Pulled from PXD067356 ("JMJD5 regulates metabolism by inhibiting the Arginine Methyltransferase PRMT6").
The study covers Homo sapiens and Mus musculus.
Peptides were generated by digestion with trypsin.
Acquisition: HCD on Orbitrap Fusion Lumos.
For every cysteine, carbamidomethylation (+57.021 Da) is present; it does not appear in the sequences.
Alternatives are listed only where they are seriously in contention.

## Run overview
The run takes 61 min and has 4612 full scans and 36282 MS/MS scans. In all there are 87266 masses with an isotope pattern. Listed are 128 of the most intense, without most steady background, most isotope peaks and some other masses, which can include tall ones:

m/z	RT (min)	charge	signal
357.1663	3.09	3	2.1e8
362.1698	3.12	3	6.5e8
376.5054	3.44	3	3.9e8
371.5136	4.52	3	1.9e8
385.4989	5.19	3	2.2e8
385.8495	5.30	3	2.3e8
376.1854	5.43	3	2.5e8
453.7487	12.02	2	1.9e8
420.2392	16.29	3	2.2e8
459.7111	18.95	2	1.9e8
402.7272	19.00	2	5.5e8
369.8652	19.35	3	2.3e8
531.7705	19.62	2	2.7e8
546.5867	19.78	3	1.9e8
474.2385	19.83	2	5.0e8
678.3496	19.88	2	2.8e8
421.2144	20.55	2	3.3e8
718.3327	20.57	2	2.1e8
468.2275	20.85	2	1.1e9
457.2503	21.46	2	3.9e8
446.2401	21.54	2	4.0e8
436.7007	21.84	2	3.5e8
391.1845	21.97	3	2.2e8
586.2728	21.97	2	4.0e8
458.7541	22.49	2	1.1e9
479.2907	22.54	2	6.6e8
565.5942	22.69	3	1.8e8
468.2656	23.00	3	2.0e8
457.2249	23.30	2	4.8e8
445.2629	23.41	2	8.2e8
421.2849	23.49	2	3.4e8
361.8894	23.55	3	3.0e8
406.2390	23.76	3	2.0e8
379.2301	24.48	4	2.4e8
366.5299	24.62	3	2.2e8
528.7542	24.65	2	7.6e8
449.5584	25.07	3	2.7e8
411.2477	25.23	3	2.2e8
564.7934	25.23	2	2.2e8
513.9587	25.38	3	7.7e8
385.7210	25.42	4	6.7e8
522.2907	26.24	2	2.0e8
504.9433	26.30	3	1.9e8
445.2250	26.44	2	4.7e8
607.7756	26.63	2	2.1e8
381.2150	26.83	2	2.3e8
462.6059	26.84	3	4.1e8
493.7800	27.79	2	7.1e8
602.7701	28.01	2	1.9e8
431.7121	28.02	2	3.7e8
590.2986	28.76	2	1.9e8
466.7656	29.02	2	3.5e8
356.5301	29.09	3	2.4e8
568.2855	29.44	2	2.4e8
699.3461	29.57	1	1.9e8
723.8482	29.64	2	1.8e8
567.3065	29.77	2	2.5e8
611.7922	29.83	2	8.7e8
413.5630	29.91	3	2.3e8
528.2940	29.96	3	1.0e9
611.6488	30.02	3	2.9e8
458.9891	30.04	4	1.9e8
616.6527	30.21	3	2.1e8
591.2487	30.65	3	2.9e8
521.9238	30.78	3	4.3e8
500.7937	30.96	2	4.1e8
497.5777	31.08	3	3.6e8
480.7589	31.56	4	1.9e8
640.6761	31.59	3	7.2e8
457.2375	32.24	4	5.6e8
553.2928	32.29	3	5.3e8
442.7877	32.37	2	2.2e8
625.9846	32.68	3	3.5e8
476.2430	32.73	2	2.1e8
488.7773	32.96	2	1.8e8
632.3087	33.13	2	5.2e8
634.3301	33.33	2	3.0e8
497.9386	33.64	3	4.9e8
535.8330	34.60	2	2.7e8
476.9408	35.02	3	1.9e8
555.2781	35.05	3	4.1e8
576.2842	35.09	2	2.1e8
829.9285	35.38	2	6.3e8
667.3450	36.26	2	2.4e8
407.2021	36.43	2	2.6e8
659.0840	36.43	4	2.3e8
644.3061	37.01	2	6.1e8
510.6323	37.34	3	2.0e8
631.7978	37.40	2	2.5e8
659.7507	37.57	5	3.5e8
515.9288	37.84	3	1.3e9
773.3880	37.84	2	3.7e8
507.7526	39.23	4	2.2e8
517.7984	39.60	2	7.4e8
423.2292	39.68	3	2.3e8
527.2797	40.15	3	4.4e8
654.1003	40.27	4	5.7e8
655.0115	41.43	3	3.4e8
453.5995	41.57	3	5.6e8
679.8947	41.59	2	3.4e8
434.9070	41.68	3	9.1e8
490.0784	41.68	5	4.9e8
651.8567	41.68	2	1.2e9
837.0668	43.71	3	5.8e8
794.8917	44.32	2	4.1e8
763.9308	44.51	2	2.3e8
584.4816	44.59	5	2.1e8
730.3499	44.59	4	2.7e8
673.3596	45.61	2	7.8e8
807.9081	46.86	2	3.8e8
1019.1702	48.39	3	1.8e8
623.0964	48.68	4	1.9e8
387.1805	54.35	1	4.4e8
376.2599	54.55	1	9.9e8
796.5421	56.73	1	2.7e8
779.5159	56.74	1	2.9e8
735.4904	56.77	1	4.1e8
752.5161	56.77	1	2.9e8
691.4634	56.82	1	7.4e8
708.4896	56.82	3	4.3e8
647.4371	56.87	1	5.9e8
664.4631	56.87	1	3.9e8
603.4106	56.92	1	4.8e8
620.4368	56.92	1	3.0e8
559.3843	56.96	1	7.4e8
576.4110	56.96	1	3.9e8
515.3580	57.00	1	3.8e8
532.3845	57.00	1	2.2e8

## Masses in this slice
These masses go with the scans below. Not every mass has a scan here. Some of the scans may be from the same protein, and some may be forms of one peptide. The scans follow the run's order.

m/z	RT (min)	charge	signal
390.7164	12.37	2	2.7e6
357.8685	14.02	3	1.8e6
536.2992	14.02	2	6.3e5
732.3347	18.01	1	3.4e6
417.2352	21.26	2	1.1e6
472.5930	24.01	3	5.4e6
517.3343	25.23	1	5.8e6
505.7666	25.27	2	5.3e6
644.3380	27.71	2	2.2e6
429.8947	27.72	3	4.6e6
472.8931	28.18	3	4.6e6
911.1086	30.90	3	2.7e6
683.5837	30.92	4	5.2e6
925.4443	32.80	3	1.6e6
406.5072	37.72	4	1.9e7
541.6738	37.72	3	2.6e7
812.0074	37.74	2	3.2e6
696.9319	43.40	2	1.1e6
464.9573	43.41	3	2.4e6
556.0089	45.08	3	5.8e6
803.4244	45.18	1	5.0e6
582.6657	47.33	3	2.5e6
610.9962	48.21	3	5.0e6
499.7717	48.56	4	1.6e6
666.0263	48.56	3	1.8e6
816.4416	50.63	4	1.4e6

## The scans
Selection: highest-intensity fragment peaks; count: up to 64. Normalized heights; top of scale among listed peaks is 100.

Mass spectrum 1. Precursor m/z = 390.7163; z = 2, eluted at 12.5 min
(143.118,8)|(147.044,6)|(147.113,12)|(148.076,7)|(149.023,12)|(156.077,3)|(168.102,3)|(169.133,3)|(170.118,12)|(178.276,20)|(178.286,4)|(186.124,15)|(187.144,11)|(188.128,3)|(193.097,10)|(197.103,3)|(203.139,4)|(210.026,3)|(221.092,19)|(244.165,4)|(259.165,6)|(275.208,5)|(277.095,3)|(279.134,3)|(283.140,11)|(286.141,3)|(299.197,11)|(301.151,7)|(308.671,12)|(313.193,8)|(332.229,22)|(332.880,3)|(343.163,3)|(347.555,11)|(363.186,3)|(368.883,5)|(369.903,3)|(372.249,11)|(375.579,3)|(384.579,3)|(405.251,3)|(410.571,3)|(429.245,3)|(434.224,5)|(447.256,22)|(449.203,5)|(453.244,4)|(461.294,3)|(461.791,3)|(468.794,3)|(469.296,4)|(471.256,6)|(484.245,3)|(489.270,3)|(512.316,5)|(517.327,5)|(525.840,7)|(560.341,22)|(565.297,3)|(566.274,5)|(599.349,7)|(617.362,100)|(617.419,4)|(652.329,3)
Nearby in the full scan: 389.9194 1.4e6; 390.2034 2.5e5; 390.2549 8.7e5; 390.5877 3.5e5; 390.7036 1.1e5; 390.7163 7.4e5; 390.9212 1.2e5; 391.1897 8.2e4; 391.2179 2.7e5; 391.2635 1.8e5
Call: YGLDGKK
Match confidence: almost certain
Protein: Alpha-2-macroglobulin receptor-associated protein (LRPAP1, P30533)
Assigned peaks: 147.113 = y1; 275.208 = y2; 332.229 = y3; 447.256 = y4; 560.341 = y5; 617.362 = y6; 221.092 = b2; 449.203 = b4; 429.245 = y4-H2O; 599.349 = y6-H2O; 193.097 = a2; 186.124 = internal-GK; 286.141 = internal-GLD; 301.151 = internal-DGK; 343.163 = internal-GLDG

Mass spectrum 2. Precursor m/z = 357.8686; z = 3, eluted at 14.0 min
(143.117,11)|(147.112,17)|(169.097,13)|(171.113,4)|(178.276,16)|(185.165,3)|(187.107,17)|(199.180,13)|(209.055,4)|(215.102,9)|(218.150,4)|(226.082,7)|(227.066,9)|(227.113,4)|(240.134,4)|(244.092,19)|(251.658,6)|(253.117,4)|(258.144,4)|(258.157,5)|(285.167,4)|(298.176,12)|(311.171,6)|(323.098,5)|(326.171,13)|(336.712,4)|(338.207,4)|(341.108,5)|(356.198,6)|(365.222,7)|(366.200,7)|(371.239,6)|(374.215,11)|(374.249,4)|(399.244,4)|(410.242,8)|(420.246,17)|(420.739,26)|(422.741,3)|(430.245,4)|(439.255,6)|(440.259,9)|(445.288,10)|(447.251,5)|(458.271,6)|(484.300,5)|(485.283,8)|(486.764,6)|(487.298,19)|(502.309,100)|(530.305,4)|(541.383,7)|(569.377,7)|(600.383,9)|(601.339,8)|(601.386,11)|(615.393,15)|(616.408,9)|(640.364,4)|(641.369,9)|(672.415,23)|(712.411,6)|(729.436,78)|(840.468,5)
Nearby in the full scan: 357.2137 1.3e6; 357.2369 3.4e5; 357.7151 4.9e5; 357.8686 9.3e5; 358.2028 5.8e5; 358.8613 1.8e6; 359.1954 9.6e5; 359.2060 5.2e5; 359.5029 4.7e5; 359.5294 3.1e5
Call: VDQGGLGARAK
Match confidence: almost certain
Protein: Ras GTPase-activating protein nGAP (RASAL2, Q9UJF2)
Assigned peaks: 147.112 = y1; 218.150 = y2; 374.249 = y3; 445.288 = y4; 502.309 = y5; 251.658 = y5^2; 615.393 = y6; 672.415 = y7; 336.712 = y7^2; 729.436 = y8; 365.222 = y8^2; 486.764 = y10^2; 215.102 = b2; 485.283 = y5-NH3; 712.411 = y8-NH3; 840.468 = y9-NH3; 420.739 = y9-NH3^2; 187.107 = a2; 143.117 = internal-GL-CO; 171.113 = internal-GL; 244.092 = internal-DQ; 285.167 = internal-GAR

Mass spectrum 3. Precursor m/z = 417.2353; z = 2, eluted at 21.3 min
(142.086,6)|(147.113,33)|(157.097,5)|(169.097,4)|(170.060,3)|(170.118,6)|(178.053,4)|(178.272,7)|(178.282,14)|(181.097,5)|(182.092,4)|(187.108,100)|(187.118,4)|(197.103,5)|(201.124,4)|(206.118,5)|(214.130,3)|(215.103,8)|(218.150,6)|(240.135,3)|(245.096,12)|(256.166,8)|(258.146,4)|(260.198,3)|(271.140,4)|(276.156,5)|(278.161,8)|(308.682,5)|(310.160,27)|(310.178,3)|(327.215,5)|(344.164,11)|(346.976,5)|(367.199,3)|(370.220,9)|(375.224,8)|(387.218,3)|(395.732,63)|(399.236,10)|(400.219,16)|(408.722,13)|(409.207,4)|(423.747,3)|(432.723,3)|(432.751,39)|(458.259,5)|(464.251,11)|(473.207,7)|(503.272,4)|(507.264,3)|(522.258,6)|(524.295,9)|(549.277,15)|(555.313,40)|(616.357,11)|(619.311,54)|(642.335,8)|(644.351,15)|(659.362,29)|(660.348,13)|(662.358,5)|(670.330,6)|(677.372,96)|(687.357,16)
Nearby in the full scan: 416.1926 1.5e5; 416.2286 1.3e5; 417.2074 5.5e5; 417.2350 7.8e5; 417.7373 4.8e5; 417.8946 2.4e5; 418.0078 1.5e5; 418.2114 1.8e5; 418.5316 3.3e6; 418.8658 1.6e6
Call: [Carbamyl]-IGRPGYK
Match confidence: more likely than not
Protein: Splicing factor 3A subunit 2 (SF3A2, Q15428), if the peptide is right
Assigned peaks: 147.113 = y1; 310.178 = y2; 367.199 = y3; 464.251 = y4; 677.372 = y6; 157.097 = b1; 370.220 = b3; 524.295 = b5; 687.357 = b6; 660.348 = y6-NH3; 507.264 = b5-NH3; 670.330 = b6-NH3; 659.362 = a6; 408.722 = precursor-NH3^2

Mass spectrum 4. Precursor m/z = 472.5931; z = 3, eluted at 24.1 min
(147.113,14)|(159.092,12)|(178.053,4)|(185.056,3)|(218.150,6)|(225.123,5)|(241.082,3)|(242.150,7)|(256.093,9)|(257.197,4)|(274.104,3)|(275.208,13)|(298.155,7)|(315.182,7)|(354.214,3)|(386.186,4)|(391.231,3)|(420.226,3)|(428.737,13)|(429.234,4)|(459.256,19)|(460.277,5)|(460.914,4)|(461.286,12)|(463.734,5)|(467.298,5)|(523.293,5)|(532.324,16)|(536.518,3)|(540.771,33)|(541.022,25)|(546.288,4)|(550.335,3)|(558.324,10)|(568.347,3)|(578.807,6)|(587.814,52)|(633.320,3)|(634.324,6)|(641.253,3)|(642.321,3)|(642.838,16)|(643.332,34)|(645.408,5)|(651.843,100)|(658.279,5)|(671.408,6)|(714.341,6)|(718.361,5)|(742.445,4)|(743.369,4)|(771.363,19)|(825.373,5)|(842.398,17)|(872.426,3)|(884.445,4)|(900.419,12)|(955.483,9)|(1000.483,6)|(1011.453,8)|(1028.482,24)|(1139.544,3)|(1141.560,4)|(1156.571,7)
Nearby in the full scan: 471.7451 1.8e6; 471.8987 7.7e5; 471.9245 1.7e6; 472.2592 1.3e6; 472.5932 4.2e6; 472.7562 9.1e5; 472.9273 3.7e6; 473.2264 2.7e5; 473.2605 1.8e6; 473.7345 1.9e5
Call: IQERDELAWKK
Match confidence: almost certain
Protein: Alpha-2-macroglobulin receptor-associated protein (LRPAP1, P30533)
Assigned peaks: 147.113 = y1; 275.208 = y2; 461.286 = y3; 532.324 = y4; 645.408 = y5; 523.293 = y8^2; 587.814 = y9^2; 651.843 = y10^2; 242.150 = b2; 642.321 = b5; 771.363 = b6; 386.186 = b6^2; 884.445 = b7; 955.483 = b8; 1141.560 = b9; 257.197 = y2-H2O; 578.807 = y9-H2O^2; 642.838 = y10-H2O^2; 643.332 = y10-NH3^2; 225.123 = b2-NH3; 743.369 = a6; 315.182 = internal-WK; 159.092 = Imm-W
Further peaks fit a co-eluting peptide: KPQLTQEELEAK, 3+, precursor 471.93. Ions: 218.150 = y2; 354.214 = b3; 460.277 = y4; 467.298 = b4; 568.347 = b5; 718.361 = y6

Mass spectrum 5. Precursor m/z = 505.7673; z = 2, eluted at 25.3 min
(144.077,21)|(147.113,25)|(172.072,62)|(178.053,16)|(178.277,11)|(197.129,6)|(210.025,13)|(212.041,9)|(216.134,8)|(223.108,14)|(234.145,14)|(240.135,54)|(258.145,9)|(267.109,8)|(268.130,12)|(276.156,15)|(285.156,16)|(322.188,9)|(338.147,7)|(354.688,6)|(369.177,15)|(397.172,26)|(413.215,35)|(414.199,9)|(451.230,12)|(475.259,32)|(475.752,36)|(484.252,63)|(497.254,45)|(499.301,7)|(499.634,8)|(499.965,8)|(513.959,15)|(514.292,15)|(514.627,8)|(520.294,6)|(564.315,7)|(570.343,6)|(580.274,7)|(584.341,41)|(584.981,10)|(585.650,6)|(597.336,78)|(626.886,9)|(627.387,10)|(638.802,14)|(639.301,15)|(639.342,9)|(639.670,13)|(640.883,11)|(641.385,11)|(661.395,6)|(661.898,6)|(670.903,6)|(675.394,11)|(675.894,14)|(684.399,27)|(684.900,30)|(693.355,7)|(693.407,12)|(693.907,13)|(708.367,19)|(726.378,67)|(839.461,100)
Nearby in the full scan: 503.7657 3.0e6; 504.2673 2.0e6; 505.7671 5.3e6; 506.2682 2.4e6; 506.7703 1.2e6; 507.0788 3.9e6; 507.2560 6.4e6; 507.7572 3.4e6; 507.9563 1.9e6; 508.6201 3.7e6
Call: [Carbamyl]-QLEIAHEK
Match confidence: highly likely
Protein: Alpha-2-macroglobulin receptor-associated protein (LRPAP1, P30533)
Assigned peaks: 147.113 = y1; 276.156 = y2; 413.215 = y3; 484.252 = y4; 597.336 = y5; 726.378 = y6; 839.461 = y7; 172.072 = b1; 285.156 = b2; 414.199 = b3; 258.145 = y2-H2O; 708.367 = y6-H2O; 354.688 = y6-H2O^2; 268.130 = b2-NH3; 397.172 = b3-NH3; 144.077 = a1; 497.254 = precursor-NH3^2; 267.109 = internal-HE; 322.188 = internal-IAH; 338.147 = internal-AHE; 451.230 = internal-EIAH

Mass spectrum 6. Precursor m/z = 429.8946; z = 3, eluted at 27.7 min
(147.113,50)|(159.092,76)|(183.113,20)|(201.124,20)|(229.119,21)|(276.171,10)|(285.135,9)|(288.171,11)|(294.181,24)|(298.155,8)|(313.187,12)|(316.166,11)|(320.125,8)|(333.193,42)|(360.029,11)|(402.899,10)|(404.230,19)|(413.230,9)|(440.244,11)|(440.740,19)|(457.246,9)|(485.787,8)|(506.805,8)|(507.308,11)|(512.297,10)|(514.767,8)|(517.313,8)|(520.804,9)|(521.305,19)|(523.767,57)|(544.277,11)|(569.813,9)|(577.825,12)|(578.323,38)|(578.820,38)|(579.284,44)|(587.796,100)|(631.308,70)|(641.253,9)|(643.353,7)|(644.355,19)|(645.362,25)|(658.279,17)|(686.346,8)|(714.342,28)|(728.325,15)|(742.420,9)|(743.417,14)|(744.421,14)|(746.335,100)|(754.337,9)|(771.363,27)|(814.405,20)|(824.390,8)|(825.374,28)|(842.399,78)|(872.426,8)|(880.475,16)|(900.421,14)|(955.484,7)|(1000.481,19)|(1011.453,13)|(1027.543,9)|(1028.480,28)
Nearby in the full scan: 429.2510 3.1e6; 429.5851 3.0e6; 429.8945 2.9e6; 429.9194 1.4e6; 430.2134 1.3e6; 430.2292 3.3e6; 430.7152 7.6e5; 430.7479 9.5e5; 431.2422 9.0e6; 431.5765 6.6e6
Relative to scan 4, the neutral mass is about 128.10 Da lighter. Recurring here: scan 4's b6, b8 and y1. Moved by the same mass, divided by the ion's charge: scan 4's y3 to 333.193 (y2 here), y4 to 404.230 (y3 here), y5 to 517.313 (y4 here), y9^2 to 523.767 (y8^2 here), y10^2 to 587.796 (y9^2 here).
Call: IQERDELAWK
Match confidence: almost certain
Protein: Alpha-2-macroglobulin receptor-associated protein (LRPAP1, P30533)
Assigned peaks: 147.113 = y1; 333.193 = y2; 404.230 = y3; 517.313 = y4; 523.767 = y8^2; 587.796 = y9^2; 771.363 = b6; 955.484 = b8; 316.166 = y2-NH3; 514.767 = y8-H2O^2; 579.284 = y9-NH3^2; 754.337 = b6-NH3; 159.092 = Imm-W

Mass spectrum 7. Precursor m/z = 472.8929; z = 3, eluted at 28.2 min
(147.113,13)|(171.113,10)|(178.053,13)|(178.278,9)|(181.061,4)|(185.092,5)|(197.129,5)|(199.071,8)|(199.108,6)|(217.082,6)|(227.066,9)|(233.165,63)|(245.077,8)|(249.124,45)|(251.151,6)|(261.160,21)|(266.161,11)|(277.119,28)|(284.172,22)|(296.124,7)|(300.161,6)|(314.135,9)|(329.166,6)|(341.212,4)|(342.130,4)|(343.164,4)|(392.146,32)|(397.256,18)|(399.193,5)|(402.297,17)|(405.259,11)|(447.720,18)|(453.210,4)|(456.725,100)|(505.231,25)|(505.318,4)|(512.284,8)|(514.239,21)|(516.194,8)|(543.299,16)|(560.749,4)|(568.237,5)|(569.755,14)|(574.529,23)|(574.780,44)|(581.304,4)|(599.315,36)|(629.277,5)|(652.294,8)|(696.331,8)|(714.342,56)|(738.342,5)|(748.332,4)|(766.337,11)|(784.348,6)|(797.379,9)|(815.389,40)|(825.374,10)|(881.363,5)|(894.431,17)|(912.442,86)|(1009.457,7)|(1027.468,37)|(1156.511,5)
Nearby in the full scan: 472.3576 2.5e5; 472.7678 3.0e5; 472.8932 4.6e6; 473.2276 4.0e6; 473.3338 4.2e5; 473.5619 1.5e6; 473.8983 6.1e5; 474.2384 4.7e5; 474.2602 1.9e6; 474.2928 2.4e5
Call: IFEDPTDSDLHK
Match confidence: almost certain
Protein: Ras GTPase-activating protein nGAP (RASAL2, Q9UJF2)
Assigned peaks: 147.113 = y1; 284.172 = y2; 397.256 = y3; 512.284 = y4; 599.315 = y5; 300.161 = y5^2; 714.342 = y6; 815.389 = y7; 912.442 = y8; 456.725 = y8^2; 1027.468 = y9; 514.239 = y9^2; 343.164 = y9^3; 1156.511 = y10; 652.294 = y11^2; 261.160 = b2; 505.231 = b4; 266.161 = y2-H2O; 581.304 = y5-H2O; 696.331 = y6-H2O; 797.379 = y7-H2O; 399.193 = y7-H2O^2; 894.431 = y8-H2O; 447.720 = y8-H2O^2; 1009.457 = y9-H2O; 569.755 = y10-H2O^2; 233.165 = a2; 171.113 = internal-PT-CO; 199.071 = internal-TD-H2O; 199.108 = internal-PT; 217.082 = internal-TD; 227.066 = internal-ED-H2O; 245.077 = internal-ED; 249.124 = internal-FE-CO; 251.151 = internal-LH; 277.119 = internal-FE; 296.124 = internal-DPT-H2O; 314.135 = internal-DPT; 342.130 = internal-EDP; 392.146 = internal-FED; 453.210 = internal-SDLH; 516.194 = internal-PTDSD; 629.277 = internal-PTDSDL

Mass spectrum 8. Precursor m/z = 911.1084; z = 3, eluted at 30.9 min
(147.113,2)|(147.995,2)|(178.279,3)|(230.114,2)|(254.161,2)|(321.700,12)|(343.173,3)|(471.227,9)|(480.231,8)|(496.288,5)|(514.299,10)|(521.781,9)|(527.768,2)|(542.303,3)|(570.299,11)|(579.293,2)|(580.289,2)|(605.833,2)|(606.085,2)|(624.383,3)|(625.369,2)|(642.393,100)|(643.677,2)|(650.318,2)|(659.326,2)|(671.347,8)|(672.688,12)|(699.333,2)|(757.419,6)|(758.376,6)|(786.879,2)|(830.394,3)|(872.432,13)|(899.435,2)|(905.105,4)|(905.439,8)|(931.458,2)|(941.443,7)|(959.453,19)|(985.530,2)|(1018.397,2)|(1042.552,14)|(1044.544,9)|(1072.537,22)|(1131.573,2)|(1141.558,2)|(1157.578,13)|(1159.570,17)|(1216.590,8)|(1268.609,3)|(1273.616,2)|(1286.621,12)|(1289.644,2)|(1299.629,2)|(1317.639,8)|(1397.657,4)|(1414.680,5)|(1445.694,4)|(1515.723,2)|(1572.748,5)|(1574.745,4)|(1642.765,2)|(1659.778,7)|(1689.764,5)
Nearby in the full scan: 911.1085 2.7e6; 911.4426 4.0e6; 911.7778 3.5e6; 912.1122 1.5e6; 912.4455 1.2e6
Call: DARQVTSNSLSGTQEDGLDDPRLEK
Match confidence: almost certain
Protein: Alpha-2-macroglobulin receptor-associated protein (LRPAP1, P30533)
Assigned peaks: 147.113 = y1; 642.393 = y5; 321.700 = y5^2; 757.419 = y6; 985.530 = y8; 1042.552 = y9; 521.781 = y9^2; 1157.578 = y10; 579.293 = y10^2; 1286.621 = y11; 1414.680 = y12; 1515.723 = y13; 1572.748 = y14; 786.879 = y14^2; 1659.778 = y15; 830.394 = y15^2; 343.173 = b3; 471.227 = b4; 570.299 = b5; 671.347 = b6; 758.376 = b7; 959.453 = b9; 480.231 = b9^2; 1072.537 = b10; 1159.570 = b11; 580.289 = b11^2; 1216.590 = b12; 1317.639 = b13; 659.326 = b13^2; 1445.694 = b14; 1574.745 = b15; 1689.764 = b16; 624.383 = y5-H2O; 625.369 = y5-NH3; 1268.609 = y11-H2O; 1397.657 = y12-NH3; 699.333 = y12-NH3^2; 1642.765 = y15-NH3; 941.443 = b9-H2O; 527.768 = b10-H2O^2; 1141.558 = b11-H2O; 1299.629 = b13-H2O; 650.318 = b13-H2O^2; 542.303 = a5; 931.458 = a9; 1044.544 = a10; 1131.573 = a11; 1289.644 = a13; 905.105 = precursor-H2O^3; 905.439 = precursor-NH3^3; 230.114 = internal-TQ; 254.161 = internal-PR; 496.288 = internal-PRLE

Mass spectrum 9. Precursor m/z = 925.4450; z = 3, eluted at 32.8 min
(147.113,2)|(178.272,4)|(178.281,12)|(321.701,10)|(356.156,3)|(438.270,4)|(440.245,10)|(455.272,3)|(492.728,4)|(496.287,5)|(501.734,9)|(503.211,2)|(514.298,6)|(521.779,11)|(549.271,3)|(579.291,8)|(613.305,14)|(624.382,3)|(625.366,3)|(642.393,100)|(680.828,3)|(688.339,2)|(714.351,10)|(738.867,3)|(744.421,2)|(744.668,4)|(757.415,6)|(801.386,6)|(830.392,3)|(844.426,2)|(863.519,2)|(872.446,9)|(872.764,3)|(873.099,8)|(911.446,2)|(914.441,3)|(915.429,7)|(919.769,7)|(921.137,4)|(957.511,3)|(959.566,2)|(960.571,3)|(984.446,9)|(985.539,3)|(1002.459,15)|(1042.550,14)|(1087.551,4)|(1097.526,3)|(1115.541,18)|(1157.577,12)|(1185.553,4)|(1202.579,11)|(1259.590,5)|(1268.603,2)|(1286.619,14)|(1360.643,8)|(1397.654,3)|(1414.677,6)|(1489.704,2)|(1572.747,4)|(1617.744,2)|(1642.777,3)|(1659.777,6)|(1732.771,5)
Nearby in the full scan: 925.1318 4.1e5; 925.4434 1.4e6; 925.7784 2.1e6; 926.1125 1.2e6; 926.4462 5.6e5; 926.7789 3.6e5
Compared with scan 8, this peptide measures about 43.01 Da heavier. The peaks in common include that scan's y9^2, y10, y10^2, y11, y12, y14, y15 and y15^2. Moved by the same mass, divided by the ion's charge: that scan's b5 to 613.305, b6 to 714.351, b7 to 801.386, b9 to 1002.459, b9^2 to 501.734.
Call: [Carbamyl]-DARQVTSNSLSGTQEDGLDDPRLEK
Match confidence: highly likely
Protein: Alpha-2-macroglobulin receptor-associated protein (LRPAP1, P30533)
Assigned peaks: 147.113 = y1; 642.393 = y5; 321.701 = y5^2; 757.415 = y6; 872.446 = y7; 1042.550 = y9; 521.779 = y9^2; 1157.577 = y10; 579.291 = y10^2; 1286.619 = y11; 1414.677 = y12; 1572.747 = y14; 1659.777 = y15; 830.392 = y15^2; 872.764 = y24^3; 613.305 = b5; 714.351 = b6; 801.386 = b7; 915.429 = b8; 1002.459 = b9; 501.734 = b9^2; 1115.541 = b10; 1202.579 = b11; 1259.590 = b12; 1360.643 = b13; 680.828 = b13^2; 1617.744 = b15; 1732.771 = b16; 624.382 = y5-H2O; 625.366 = y5-NH3; 1268.603 = y11-H2O; 1397.654 = y12-NH3; 984.446 = b9-H2O; 492.728 = b9-H2O^2; 1097.526 = b10-H2O; 549.271 = b10-H2O^2; 1185.553 = b11-NH3; 1087.551 = a10; 919.769 = precursor-NH3^3; 455.272 = internal-ARQV; 496.287 = internal-PRLE; 873.099 = y24^3 M+1

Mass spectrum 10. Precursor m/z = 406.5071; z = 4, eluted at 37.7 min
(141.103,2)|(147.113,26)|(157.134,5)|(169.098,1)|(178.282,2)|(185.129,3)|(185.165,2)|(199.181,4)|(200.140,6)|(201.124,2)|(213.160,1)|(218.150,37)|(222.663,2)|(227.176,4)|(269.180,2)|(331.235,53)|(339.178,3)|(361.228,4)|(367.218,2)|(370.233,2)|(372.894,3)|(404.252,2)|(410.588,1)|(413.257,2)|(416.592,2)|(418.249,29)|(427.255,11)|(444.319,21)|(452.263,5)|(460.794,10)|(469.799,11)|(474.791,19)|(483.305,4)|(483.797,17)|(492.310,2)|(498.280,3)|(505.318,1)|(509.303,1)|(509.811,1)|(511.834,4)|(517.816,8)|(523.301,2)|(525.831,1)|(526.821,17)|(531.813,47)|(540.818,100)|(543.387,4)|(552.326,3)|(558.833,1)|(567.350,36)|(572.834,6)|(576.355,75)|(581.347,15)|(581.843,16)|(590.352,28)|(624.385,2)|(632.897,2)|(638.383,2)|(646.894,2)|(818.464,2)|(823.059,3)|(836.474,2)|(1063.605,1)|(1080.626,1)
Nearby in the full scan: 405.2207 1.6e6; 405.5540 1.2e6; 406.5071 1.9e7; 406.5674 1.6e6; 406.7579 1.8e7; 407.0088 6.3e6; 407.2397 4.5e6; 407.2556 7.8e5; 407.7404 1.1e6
Call: EARLIRNLNVILAK
Match confidence: almost certain
Protein: Alpha-2-macroglobulin receptor-associated protein (LRPAP1, P30533)
Assigned peaks: 147.113 = y1; 218.150 = y2; 331.235 = y3; 444.319 = y4; 222.663 = y4^2; 543.387 = y5; 370.233 = b6^2; 427.255 = b7^2; 483.797 = b8^2; 1080.626 = b9; 540.818 = b9^2; 590.352 = b10^2; 646.894 = b11^2; 200.140 = y2-H2O; 201.124 = y2-NH3; 339.178 = b3-H2O; 452.263 = b4-H2O; 361.228 = b6-H2O^2; 836.474 = b7-NH3; 418.249 = b7-H2O^2; 474.791 = b8-H2O^2; 1063.605 = b9-NH3; 531.813 = b9-H2O^2; 581.347 = b10-H2O^2; 581.843 = b10-NH3^2; 638.383 = b11-NH3^2; 157.134 = internal-LA-CO; 185.129 = internal-LA; 185.165 = internal-VI-CO; 199.181 = internal-LI-CO; 213.160 = internal-VI; 227.176 = internal-LI; 498.280 = internal-RNLN

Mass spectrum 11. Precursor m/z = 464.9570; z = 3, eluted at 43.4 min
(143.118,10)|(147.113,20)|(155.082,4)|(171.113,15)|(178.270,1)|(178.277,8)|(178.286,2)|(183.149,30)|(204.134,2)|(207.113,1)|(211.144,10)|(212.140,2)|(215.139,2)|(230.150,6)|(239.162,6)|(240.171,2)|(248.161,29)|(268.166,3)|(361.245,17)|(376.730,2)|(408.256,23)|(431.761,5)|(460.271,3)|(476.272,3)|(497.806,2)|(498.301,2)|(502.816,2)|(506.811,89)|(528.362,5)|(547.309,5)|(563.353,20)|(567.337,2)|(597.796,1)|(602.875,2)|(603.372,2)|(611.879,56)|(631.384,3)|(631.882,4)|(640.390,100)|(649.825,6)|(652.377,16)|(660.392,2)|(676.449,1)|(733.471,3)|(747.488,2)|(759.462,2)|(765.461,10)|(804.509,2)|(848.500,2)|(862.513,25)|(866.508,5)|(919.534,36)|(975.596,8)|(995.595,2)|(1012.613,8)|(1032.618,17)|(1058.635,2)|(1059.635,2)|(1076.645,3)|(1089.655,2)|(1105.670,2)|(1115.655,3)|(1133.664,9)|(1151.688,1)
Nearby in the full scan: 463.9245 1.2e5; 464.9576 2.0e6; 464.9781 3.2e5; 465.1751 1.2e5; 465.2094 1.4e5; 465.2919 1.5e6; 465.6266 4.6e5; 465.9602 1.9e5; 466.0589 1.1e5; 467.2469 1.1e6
Call: LGPLPRVLADITK
Match confidence: almost certain
Protein: Ras GTPase-activating protein nGAP (RASAL2, Q9UJF2)
Assigned peaks: 147.113 = y1; 248.161 = y2; 361.245 = y3; 476.272 = y4; 547.309 = y5; 660.392 = y6; 759.462 = y7; 1012.613 = y9; 506.811 = y9^2; 563.353 = y10^2; 611.879 = y11^2; 408.256 = y11^3; 640.390 = y12^2; 171.113 = b2; 268.166 = b3; 733.471 = b7; 1032.618 = b10; 230.150 = y2-H2O; 995.595 = y9-NH3; 497.806 = y9-H2O^2; 498.301 = y9-NH3^2; 602.875 = y11-H2O^2; 603.372 = y11-NH3^2; 631.384 = y12-H2O^2; 631.882 = y12-NH3^2; 143.118 = a2; 240.171 = a3; 155.082 = internal-GP; 183.149 = internal-PL-CO; 211.144 = internal-PL; 215.139 = internal-IT; 652.377 = internal-PRVLAD; 676.449 = internal-PLPRVL

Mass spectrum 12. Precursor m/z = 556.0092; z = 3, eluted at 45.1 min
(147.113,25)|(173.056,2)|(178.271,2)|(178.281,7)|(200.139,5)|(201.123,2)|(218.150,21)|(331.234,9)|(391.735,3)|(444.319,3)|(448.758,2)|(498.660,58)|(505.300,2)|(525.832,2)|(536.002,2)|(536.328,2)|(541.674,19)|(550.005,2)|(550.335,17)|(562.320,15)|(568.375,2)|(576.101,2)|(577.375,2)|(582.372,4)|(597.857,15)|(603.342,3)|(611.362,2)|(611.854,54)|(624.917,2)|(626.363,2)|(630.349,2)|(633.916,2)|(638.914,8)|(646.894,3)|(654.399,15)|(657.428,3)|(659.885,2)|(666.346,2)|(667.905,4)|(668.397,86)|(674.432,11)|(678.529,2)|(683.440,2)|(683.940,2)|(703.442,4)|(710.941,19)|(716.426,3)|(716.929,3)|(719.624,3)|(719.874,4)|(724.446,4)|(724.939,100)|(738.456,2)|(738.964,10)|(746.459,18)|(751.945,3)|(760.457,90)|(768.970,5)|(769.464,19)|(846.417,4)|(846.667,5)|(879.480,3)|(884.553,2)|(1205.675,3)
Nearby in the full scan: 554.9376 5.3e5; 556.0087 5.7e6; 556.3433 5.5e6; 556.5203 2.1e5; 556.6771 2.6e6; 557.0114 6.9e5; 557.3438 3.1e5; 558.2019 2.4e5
Compared with scan 10, this peptide measures about 43.01 Da heavier. Recurring here: scan 10's y1, y2, y3 and y4. Shifted by that mass, divided by the ion's charge: that scan's b6^2 to 391.735, b7^2 to 448.758, b8^2 to 505.300, b9^2 to 562.320, b10^2 to 611.854.
Call: [Carbamyl]-EARLIRNLNVILAK
Match confidence: more likely than not
Protein: Alpha-2-macroglobulin receptor-associated protein (LRPAP1, P30533), if the peptide is right
Assigned peaks: 147.113 = y1; 218.150 = y2; 331.234 = y3; 444.319 = y4; 657.428 = y6; 884.553 = y8; 577.375 = y10^2; 633.916 = y11^2; 498.660 = y13^3; 173.056 = b1; 626.363 = b5; 391.735 = b6^2; 448.758 = b7^2; 505.300 = b8^2; 562.320 = b9^2; 611.854 = b10^2; 668.397 = b11^2; 724.939 = b12^2; 760.457 = b13^2; 200.139 = y2-H2O; 201.123 = y2-NH3; 879.480 = b7-NH3; 1205.675 = b10-NH3; 603.342 = b10-NH3^2; 659.885 = b11-NH3^2; 716.426 = b12-NH3^2; 751.945 = b13-NH3^2; 550.005 = precursor-H2O^3; 550.335 = precursor-NH3^3; 716.929 = b12-NH3^2 M+1

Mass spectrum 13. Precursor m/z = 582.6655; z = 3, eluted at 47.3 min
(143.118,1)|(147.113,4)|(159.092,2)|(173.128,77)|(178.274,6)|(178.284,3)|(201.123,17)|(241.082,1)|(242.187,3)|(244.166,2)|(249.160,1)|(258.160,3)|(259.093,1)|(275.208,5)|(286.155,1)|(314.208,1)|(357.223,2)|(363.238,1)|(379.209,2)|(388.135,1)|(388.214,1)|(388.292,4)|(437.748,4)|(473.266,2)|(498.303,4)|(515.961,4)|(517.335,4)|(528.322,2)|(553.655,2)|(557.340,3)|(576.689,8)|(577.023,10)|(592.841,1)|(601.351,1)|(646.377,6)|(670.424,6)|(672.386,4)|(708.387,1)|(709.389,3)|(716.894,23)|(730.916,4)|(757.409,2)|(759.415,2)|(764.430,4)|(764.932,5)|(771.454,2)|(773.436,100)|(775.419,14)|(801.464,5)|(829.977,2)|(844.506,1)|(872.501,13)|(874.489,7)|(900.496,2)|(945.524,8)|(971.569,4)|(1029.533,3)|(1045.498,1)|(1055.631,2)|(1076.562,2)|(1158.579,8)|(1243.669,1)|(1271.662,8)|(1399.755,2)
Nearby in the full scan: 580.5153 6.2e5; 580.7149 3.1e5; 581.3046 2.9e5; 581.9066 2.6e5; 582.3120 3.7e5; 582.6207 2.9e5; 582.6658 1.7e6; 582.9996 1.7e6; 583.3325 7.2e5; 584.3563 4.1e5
Call: SIISRLMAVEEELKK
Match confidence: almost certain
Protein: Ras GTPase-activating protein nGAP (RASAL2, Q9UJF2)
Assigned peaks: 147.113 = y1; 275.208 = y2; 388.292 = y3; 517.335 = y4; 646.377 = y5; 775.419 = y6; 388.214 = y6^2; 874.489 = y7; 437.748 = y7^2; 945.524 = y8; 473.266 = y8^2; 1076.562 = y9; 716.894 = y12^2; 773.436 = y13^2; 515.961 = y13^3; 829.977 = y14^2; 553.655 = y14^3; 201.123 = b2; 314.208 = b3; 557.340 = b5; 670.424 = b6; 801.464 = b7; 872.501 = b8; 971.569 = b9; 757.409 = y6-H2O; 379.209 = y6-H2O^2; 708.387 = y12-NH3^2; 764.430 = y13-H2O^2; 173.128 = a2; 844.506 = a8; 241.082 = internal-EE-H2O; 242.187 = internal-LK; 259.093 = internal-EE; 357.223 = internal-ISR; 388.135 = internal-EEE; 764.932 = y13-H2O^2 M+1

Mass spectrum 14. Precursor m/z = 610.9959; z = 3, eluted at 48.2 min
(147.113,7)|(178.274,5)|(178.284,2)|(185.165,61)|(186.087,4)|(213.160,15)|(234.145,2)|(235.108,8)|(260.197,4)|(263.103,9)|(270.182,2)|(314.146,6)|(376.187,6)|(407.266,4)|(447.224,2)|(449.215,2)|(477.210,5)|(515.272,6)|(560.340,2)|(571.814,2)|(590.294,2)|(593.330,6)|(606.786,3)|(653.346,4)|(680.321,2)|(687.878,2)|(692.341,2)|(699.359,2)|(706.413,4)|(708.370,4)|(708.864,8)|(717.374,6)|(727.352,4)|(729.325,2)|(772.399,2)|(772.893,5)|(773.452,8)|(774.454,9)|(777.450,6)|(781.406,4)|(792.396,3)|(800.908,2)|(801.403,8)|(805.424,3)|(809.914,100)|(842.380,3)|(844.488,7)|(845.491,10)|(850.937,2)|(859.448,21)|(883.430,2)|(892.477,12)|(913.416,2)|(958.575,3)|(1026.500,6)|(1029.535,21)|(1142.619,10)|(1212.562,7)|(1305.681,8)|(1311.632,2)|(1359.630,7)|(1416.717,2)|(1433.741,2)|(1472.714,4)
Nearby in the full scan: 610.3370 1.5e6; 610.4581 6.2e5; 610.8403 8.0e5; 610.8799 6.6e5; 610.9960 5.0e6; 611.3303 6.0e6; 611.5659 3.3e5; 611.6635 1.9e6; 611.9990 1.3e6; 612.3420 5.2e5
Call: LVGQQYLHDALGEFIK
Match confidence: almost certain
Protein: Ras GTPase-activating protein nGAP (RASAL2, Q9UJF2)
Assigned peaks: 147.113 = y1; 260.197 = y2; 407.266 = y3; 593.330 = y5; 706.413 = y6; 777.450 = y7; 892.477 = y8; 1029.535 = y9; 515.272 = y9^2; 1142.619 = y10; 571.814 = y10^2; 1305.681 = y11; 653.346 = y11^2; 1433.741 = y12; 717.374 = y12^2; 781.406 = y13^2; 809.914 = y14^2; 859.448 = y15^2; 213.160 = b2; 270.182 = b3; 1416.717 = y12-NH3; 708.370 = y12-H2O^2; 708.864 = y12-NH3^2; 772.399 = y13-H2O^2; 772.893 = y13-NH3^2; 800.908 = y14-H2O^2; 801.403 = y14-NH3^2; 850.937 = y15-NH3^2; 185.165 = a2; 186.087 = internal-GQ; 314.146 = internal-GQQ; 477.210 = internal-GQQY
Further peaks fit a co-eluting peptide: DFLAGGVAAAISK, 2+, precursor 610.34. Ions: 234.145 = y2; 263.103 = b2; 376.187 = b3; 447.224 = b4; 560.340 = y6; 773.452 = y9; 844.488 = y10

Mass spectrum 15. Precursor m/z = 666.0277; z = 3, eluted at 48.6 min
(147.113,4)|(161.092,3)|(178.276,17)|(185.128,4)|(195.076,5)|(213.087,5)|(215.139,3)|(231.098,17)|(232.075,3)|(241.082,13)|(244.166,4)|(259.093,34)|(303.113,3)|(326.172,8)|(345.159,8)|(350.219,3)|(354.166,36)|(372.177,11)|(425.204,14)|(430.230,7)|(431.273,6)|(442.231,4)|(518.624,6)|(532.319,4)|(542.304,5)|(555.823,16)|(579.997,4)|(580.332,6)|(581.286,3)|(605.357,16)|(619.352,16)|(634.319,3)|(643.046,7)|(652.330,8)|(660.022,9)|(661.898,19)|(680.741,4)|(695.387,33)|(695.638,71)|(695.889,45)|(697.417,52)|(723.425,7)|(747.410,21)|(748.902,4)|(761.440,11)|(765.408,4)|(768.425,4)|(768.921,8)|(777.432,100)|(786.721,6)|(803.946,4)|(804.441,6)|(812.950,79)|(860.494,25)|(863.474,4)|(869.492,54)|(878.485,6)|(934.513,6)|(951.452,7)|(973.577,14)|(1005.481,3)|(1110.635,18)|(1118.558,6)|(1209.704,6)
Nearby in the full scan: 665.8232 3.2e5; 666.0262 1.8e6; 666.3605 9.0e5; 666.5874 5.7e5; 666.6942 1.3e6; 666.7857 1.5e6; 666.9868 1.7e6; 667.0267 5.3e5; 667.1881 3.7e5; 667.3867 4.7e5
Call: EELACALVHILQSTGRAK
Match confidence: almost certain
Protein: Ras GTPase-activating protein nGAP (RASAL2, Q9UJF2)
Assigned peaks: 147.113 = y1; 431.273 = y4; 532.319 = y5; 619.352 = y6; 747.410 = y7; 860.494 = y8; 973.577 = y9; 1110.635 = y10; 555.823 = y10^2; 1209.704 = y11; 605.357 = y11^2; 661.898 = y12^2; 697.417 = y13^2; 777.432 = y14^2; 812.950 = y15^2; 542.304 = y15^3; 869.492 = y16^2; 579.997 = y16^3; 259.093 = b2; 372.177 = b3; 768.425 = y14-H2O^2; 768.921 = y14-NH3^2; 803.946 = y15-H2O^2; 804.441 = y15-NH3^2; 241.082 = b2-H2O; 354.166 = b3-H2O; 425.204 = b4-H2O; 1005.481 = b9-H2O; 1118.558 = b10-H2O; 231.098 = a2; 660.022 = precursor-H2O^3; 185.128 = internal-LA; 232.075 = internal-AC; 303.113 = internal-ACA; 345.159 = internal-LAC; 350.219 = internal-LVH; 430.230 = internal-LQST; 580.332 = y16^3 M+1

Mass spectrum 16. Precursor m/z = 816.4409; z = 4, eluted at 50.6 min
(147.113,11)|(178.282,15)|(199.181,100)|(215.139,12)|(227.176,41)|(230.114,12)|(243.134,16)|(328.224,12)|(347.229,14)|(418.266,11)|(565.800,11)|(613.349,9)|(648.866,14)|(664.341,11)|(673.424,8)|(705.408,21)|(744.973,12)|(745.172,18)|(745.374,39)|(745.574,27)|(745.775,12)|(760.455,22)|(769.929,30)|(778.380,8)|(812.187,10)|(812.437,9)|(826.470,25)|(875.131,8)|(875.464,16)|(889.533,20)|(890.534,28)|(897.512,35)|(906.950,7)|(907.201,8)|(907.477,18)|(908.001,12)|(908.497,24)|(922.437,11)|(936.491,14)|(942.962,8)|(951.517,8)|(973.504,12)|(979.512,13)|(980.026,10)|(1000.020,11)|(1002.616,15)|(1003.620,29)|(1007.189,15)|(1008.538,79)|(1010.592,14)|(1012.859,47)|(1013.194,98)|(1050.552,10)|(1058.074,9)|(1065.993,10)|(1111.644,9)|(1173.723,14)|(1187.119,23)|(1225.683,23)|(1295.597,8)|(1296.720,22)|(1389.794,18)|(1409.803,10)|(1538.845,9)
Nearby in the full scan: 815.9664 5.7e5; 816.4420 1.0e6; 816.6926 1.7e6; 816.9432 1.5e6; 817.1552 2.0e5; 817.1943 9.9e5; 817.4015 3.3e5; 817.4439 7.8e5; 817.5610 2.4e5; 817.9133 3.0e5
Call: LLTQSPHIGNSVGGSYLELANTLHSAALASLK
Match confidence: almost certain
Protein: Isoform 2 of Colorectal mutant cancer protein (MCC, P23508-2)
Assigned peaks: 147.113 = y1; 347.229 = y3; 418.266 = y4; 673.424 = y7; 760.455 = y8; 897.512 = y9; 1010.592 = y10; 1111.644 = y11; 1225.683 = y12; 613.349 = y12^2; 1296.720 = y13; 648.866 = y13^2; 1409.803 = y14; 705.408 = y14^2; 1538.845 = y15; 769.929 = y15^2; 826.470 = y16^2; 908.001 = y17^2; 951.517 = y18^2; 980.026 = y19^2; 1008.538 = y20^2; 1058.074 = y21^2; 1187.119 = y24^2; 875.131 = y26^3; 907.477 = y27^3; 936.491 = y28^3; 1012.859 = y30^3; 1050.552 = y31^3; 227.176 = b2; 328.224 = b3; 1000.020 = y20-NH3^2; 565.800 = b11-H2O^2; 199.181 = a2; 812.187 = precursor-NH3^4; 215.139 = internal-LT; 230.114 = internal-TQ; 243.134 = internal-LE; 812.437 = precursor-NH3^4 M+1; 875.464 = y26^3 M+1; 908.497 = y17^2 M+1; 1013.194 = y30^3 M+1

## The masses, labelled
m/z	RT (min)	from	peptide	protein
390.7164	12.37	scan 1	YGLDGKK	LRPAP1
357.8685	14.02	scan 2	VDQGGLGARAK	RASAL2
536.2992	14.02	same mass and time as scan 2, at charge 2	VDQGGLGARAK	RASAL2
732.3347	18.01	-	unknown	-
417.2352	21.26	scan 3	[Carbamyl]-IGRPGYK (uncertain)	SF3A2, if the peptide is right
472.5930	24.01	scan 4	IQERDELAWKK	LRPAP1
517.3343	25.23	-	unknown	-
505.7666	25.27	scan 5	[Carbamyl]-QLEIAHEK	LRPAP1
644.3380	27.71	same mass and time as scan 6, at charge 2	IQERDELAWK	LRPAP1
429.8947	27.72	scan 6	IQERDELAWK	LRPAP1
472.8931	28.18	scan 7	IFEDPTDSDLHK	RASAL2
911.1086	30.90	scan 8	DARQVTSNSLSGTQEDGLDDPRLEK	LRPAP1
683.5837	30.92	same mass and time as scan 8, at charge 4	DARQVTSNSLSGTQEDGLDDPRLEK	LRPAP1
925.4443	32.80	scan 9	[Carbamyl]-DARQVTSNSLSGTQEDGLDDPRLEK	LRPAP1
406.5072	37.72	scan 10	EARLIRNLNVILAK	LRPAP1
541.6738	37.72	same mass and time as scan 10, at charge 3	EARLIRNLNVILAK	LRPAP1
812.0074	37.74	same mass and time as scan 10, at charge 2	EARLIRNLNVILAK	LRPAP1
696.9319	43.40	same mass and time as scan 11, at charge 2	LGPLPRVLADITK	RASAL2
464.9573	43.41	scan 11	LGPLPRVLADITK	RASAL2
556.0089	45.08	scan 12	[Carbamyl]-EARLIRNLNVILAK (uncertain)	LRPAP1, if the peptide is right
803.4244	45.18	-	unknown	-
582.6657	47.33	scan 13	SIISRLMAVEEELKK	RASAL2
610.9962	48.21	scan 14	LVGQQYLHDALGEFIK	RASAL2
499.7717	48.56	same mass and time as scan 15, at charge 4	EELACALVHILQSTGRAK	RASAL2
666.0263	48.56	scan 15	EELACALVHILQSTGRAK	RASAL2
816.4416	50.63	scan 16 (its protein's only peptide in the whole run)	LLTQSPHIGNSVGGSYLELANTLHSAALASLK	MCC (rests on one peptide)

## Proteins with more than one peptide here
- Scans 1, 4, 5, 6, 8, 9 and 10: 6 peptides of Alpha-2-macroglobulin receptor-associated protein (LRPAP1, P30533). These scans cover residues 85-95, 108-153 and 297-304 of its 357 residues. Scan 12 may belong here too.
- Scans 2, 7, 11, 13, 14 and 15: 6 peptides of Ras GTPase-activating protein nGAP (RASAL2, Q9UJF2). These scans cover residues 329-346, 384-399, 602-614, 649-660, 873-883 and 1052-1066 of its 1139 residues.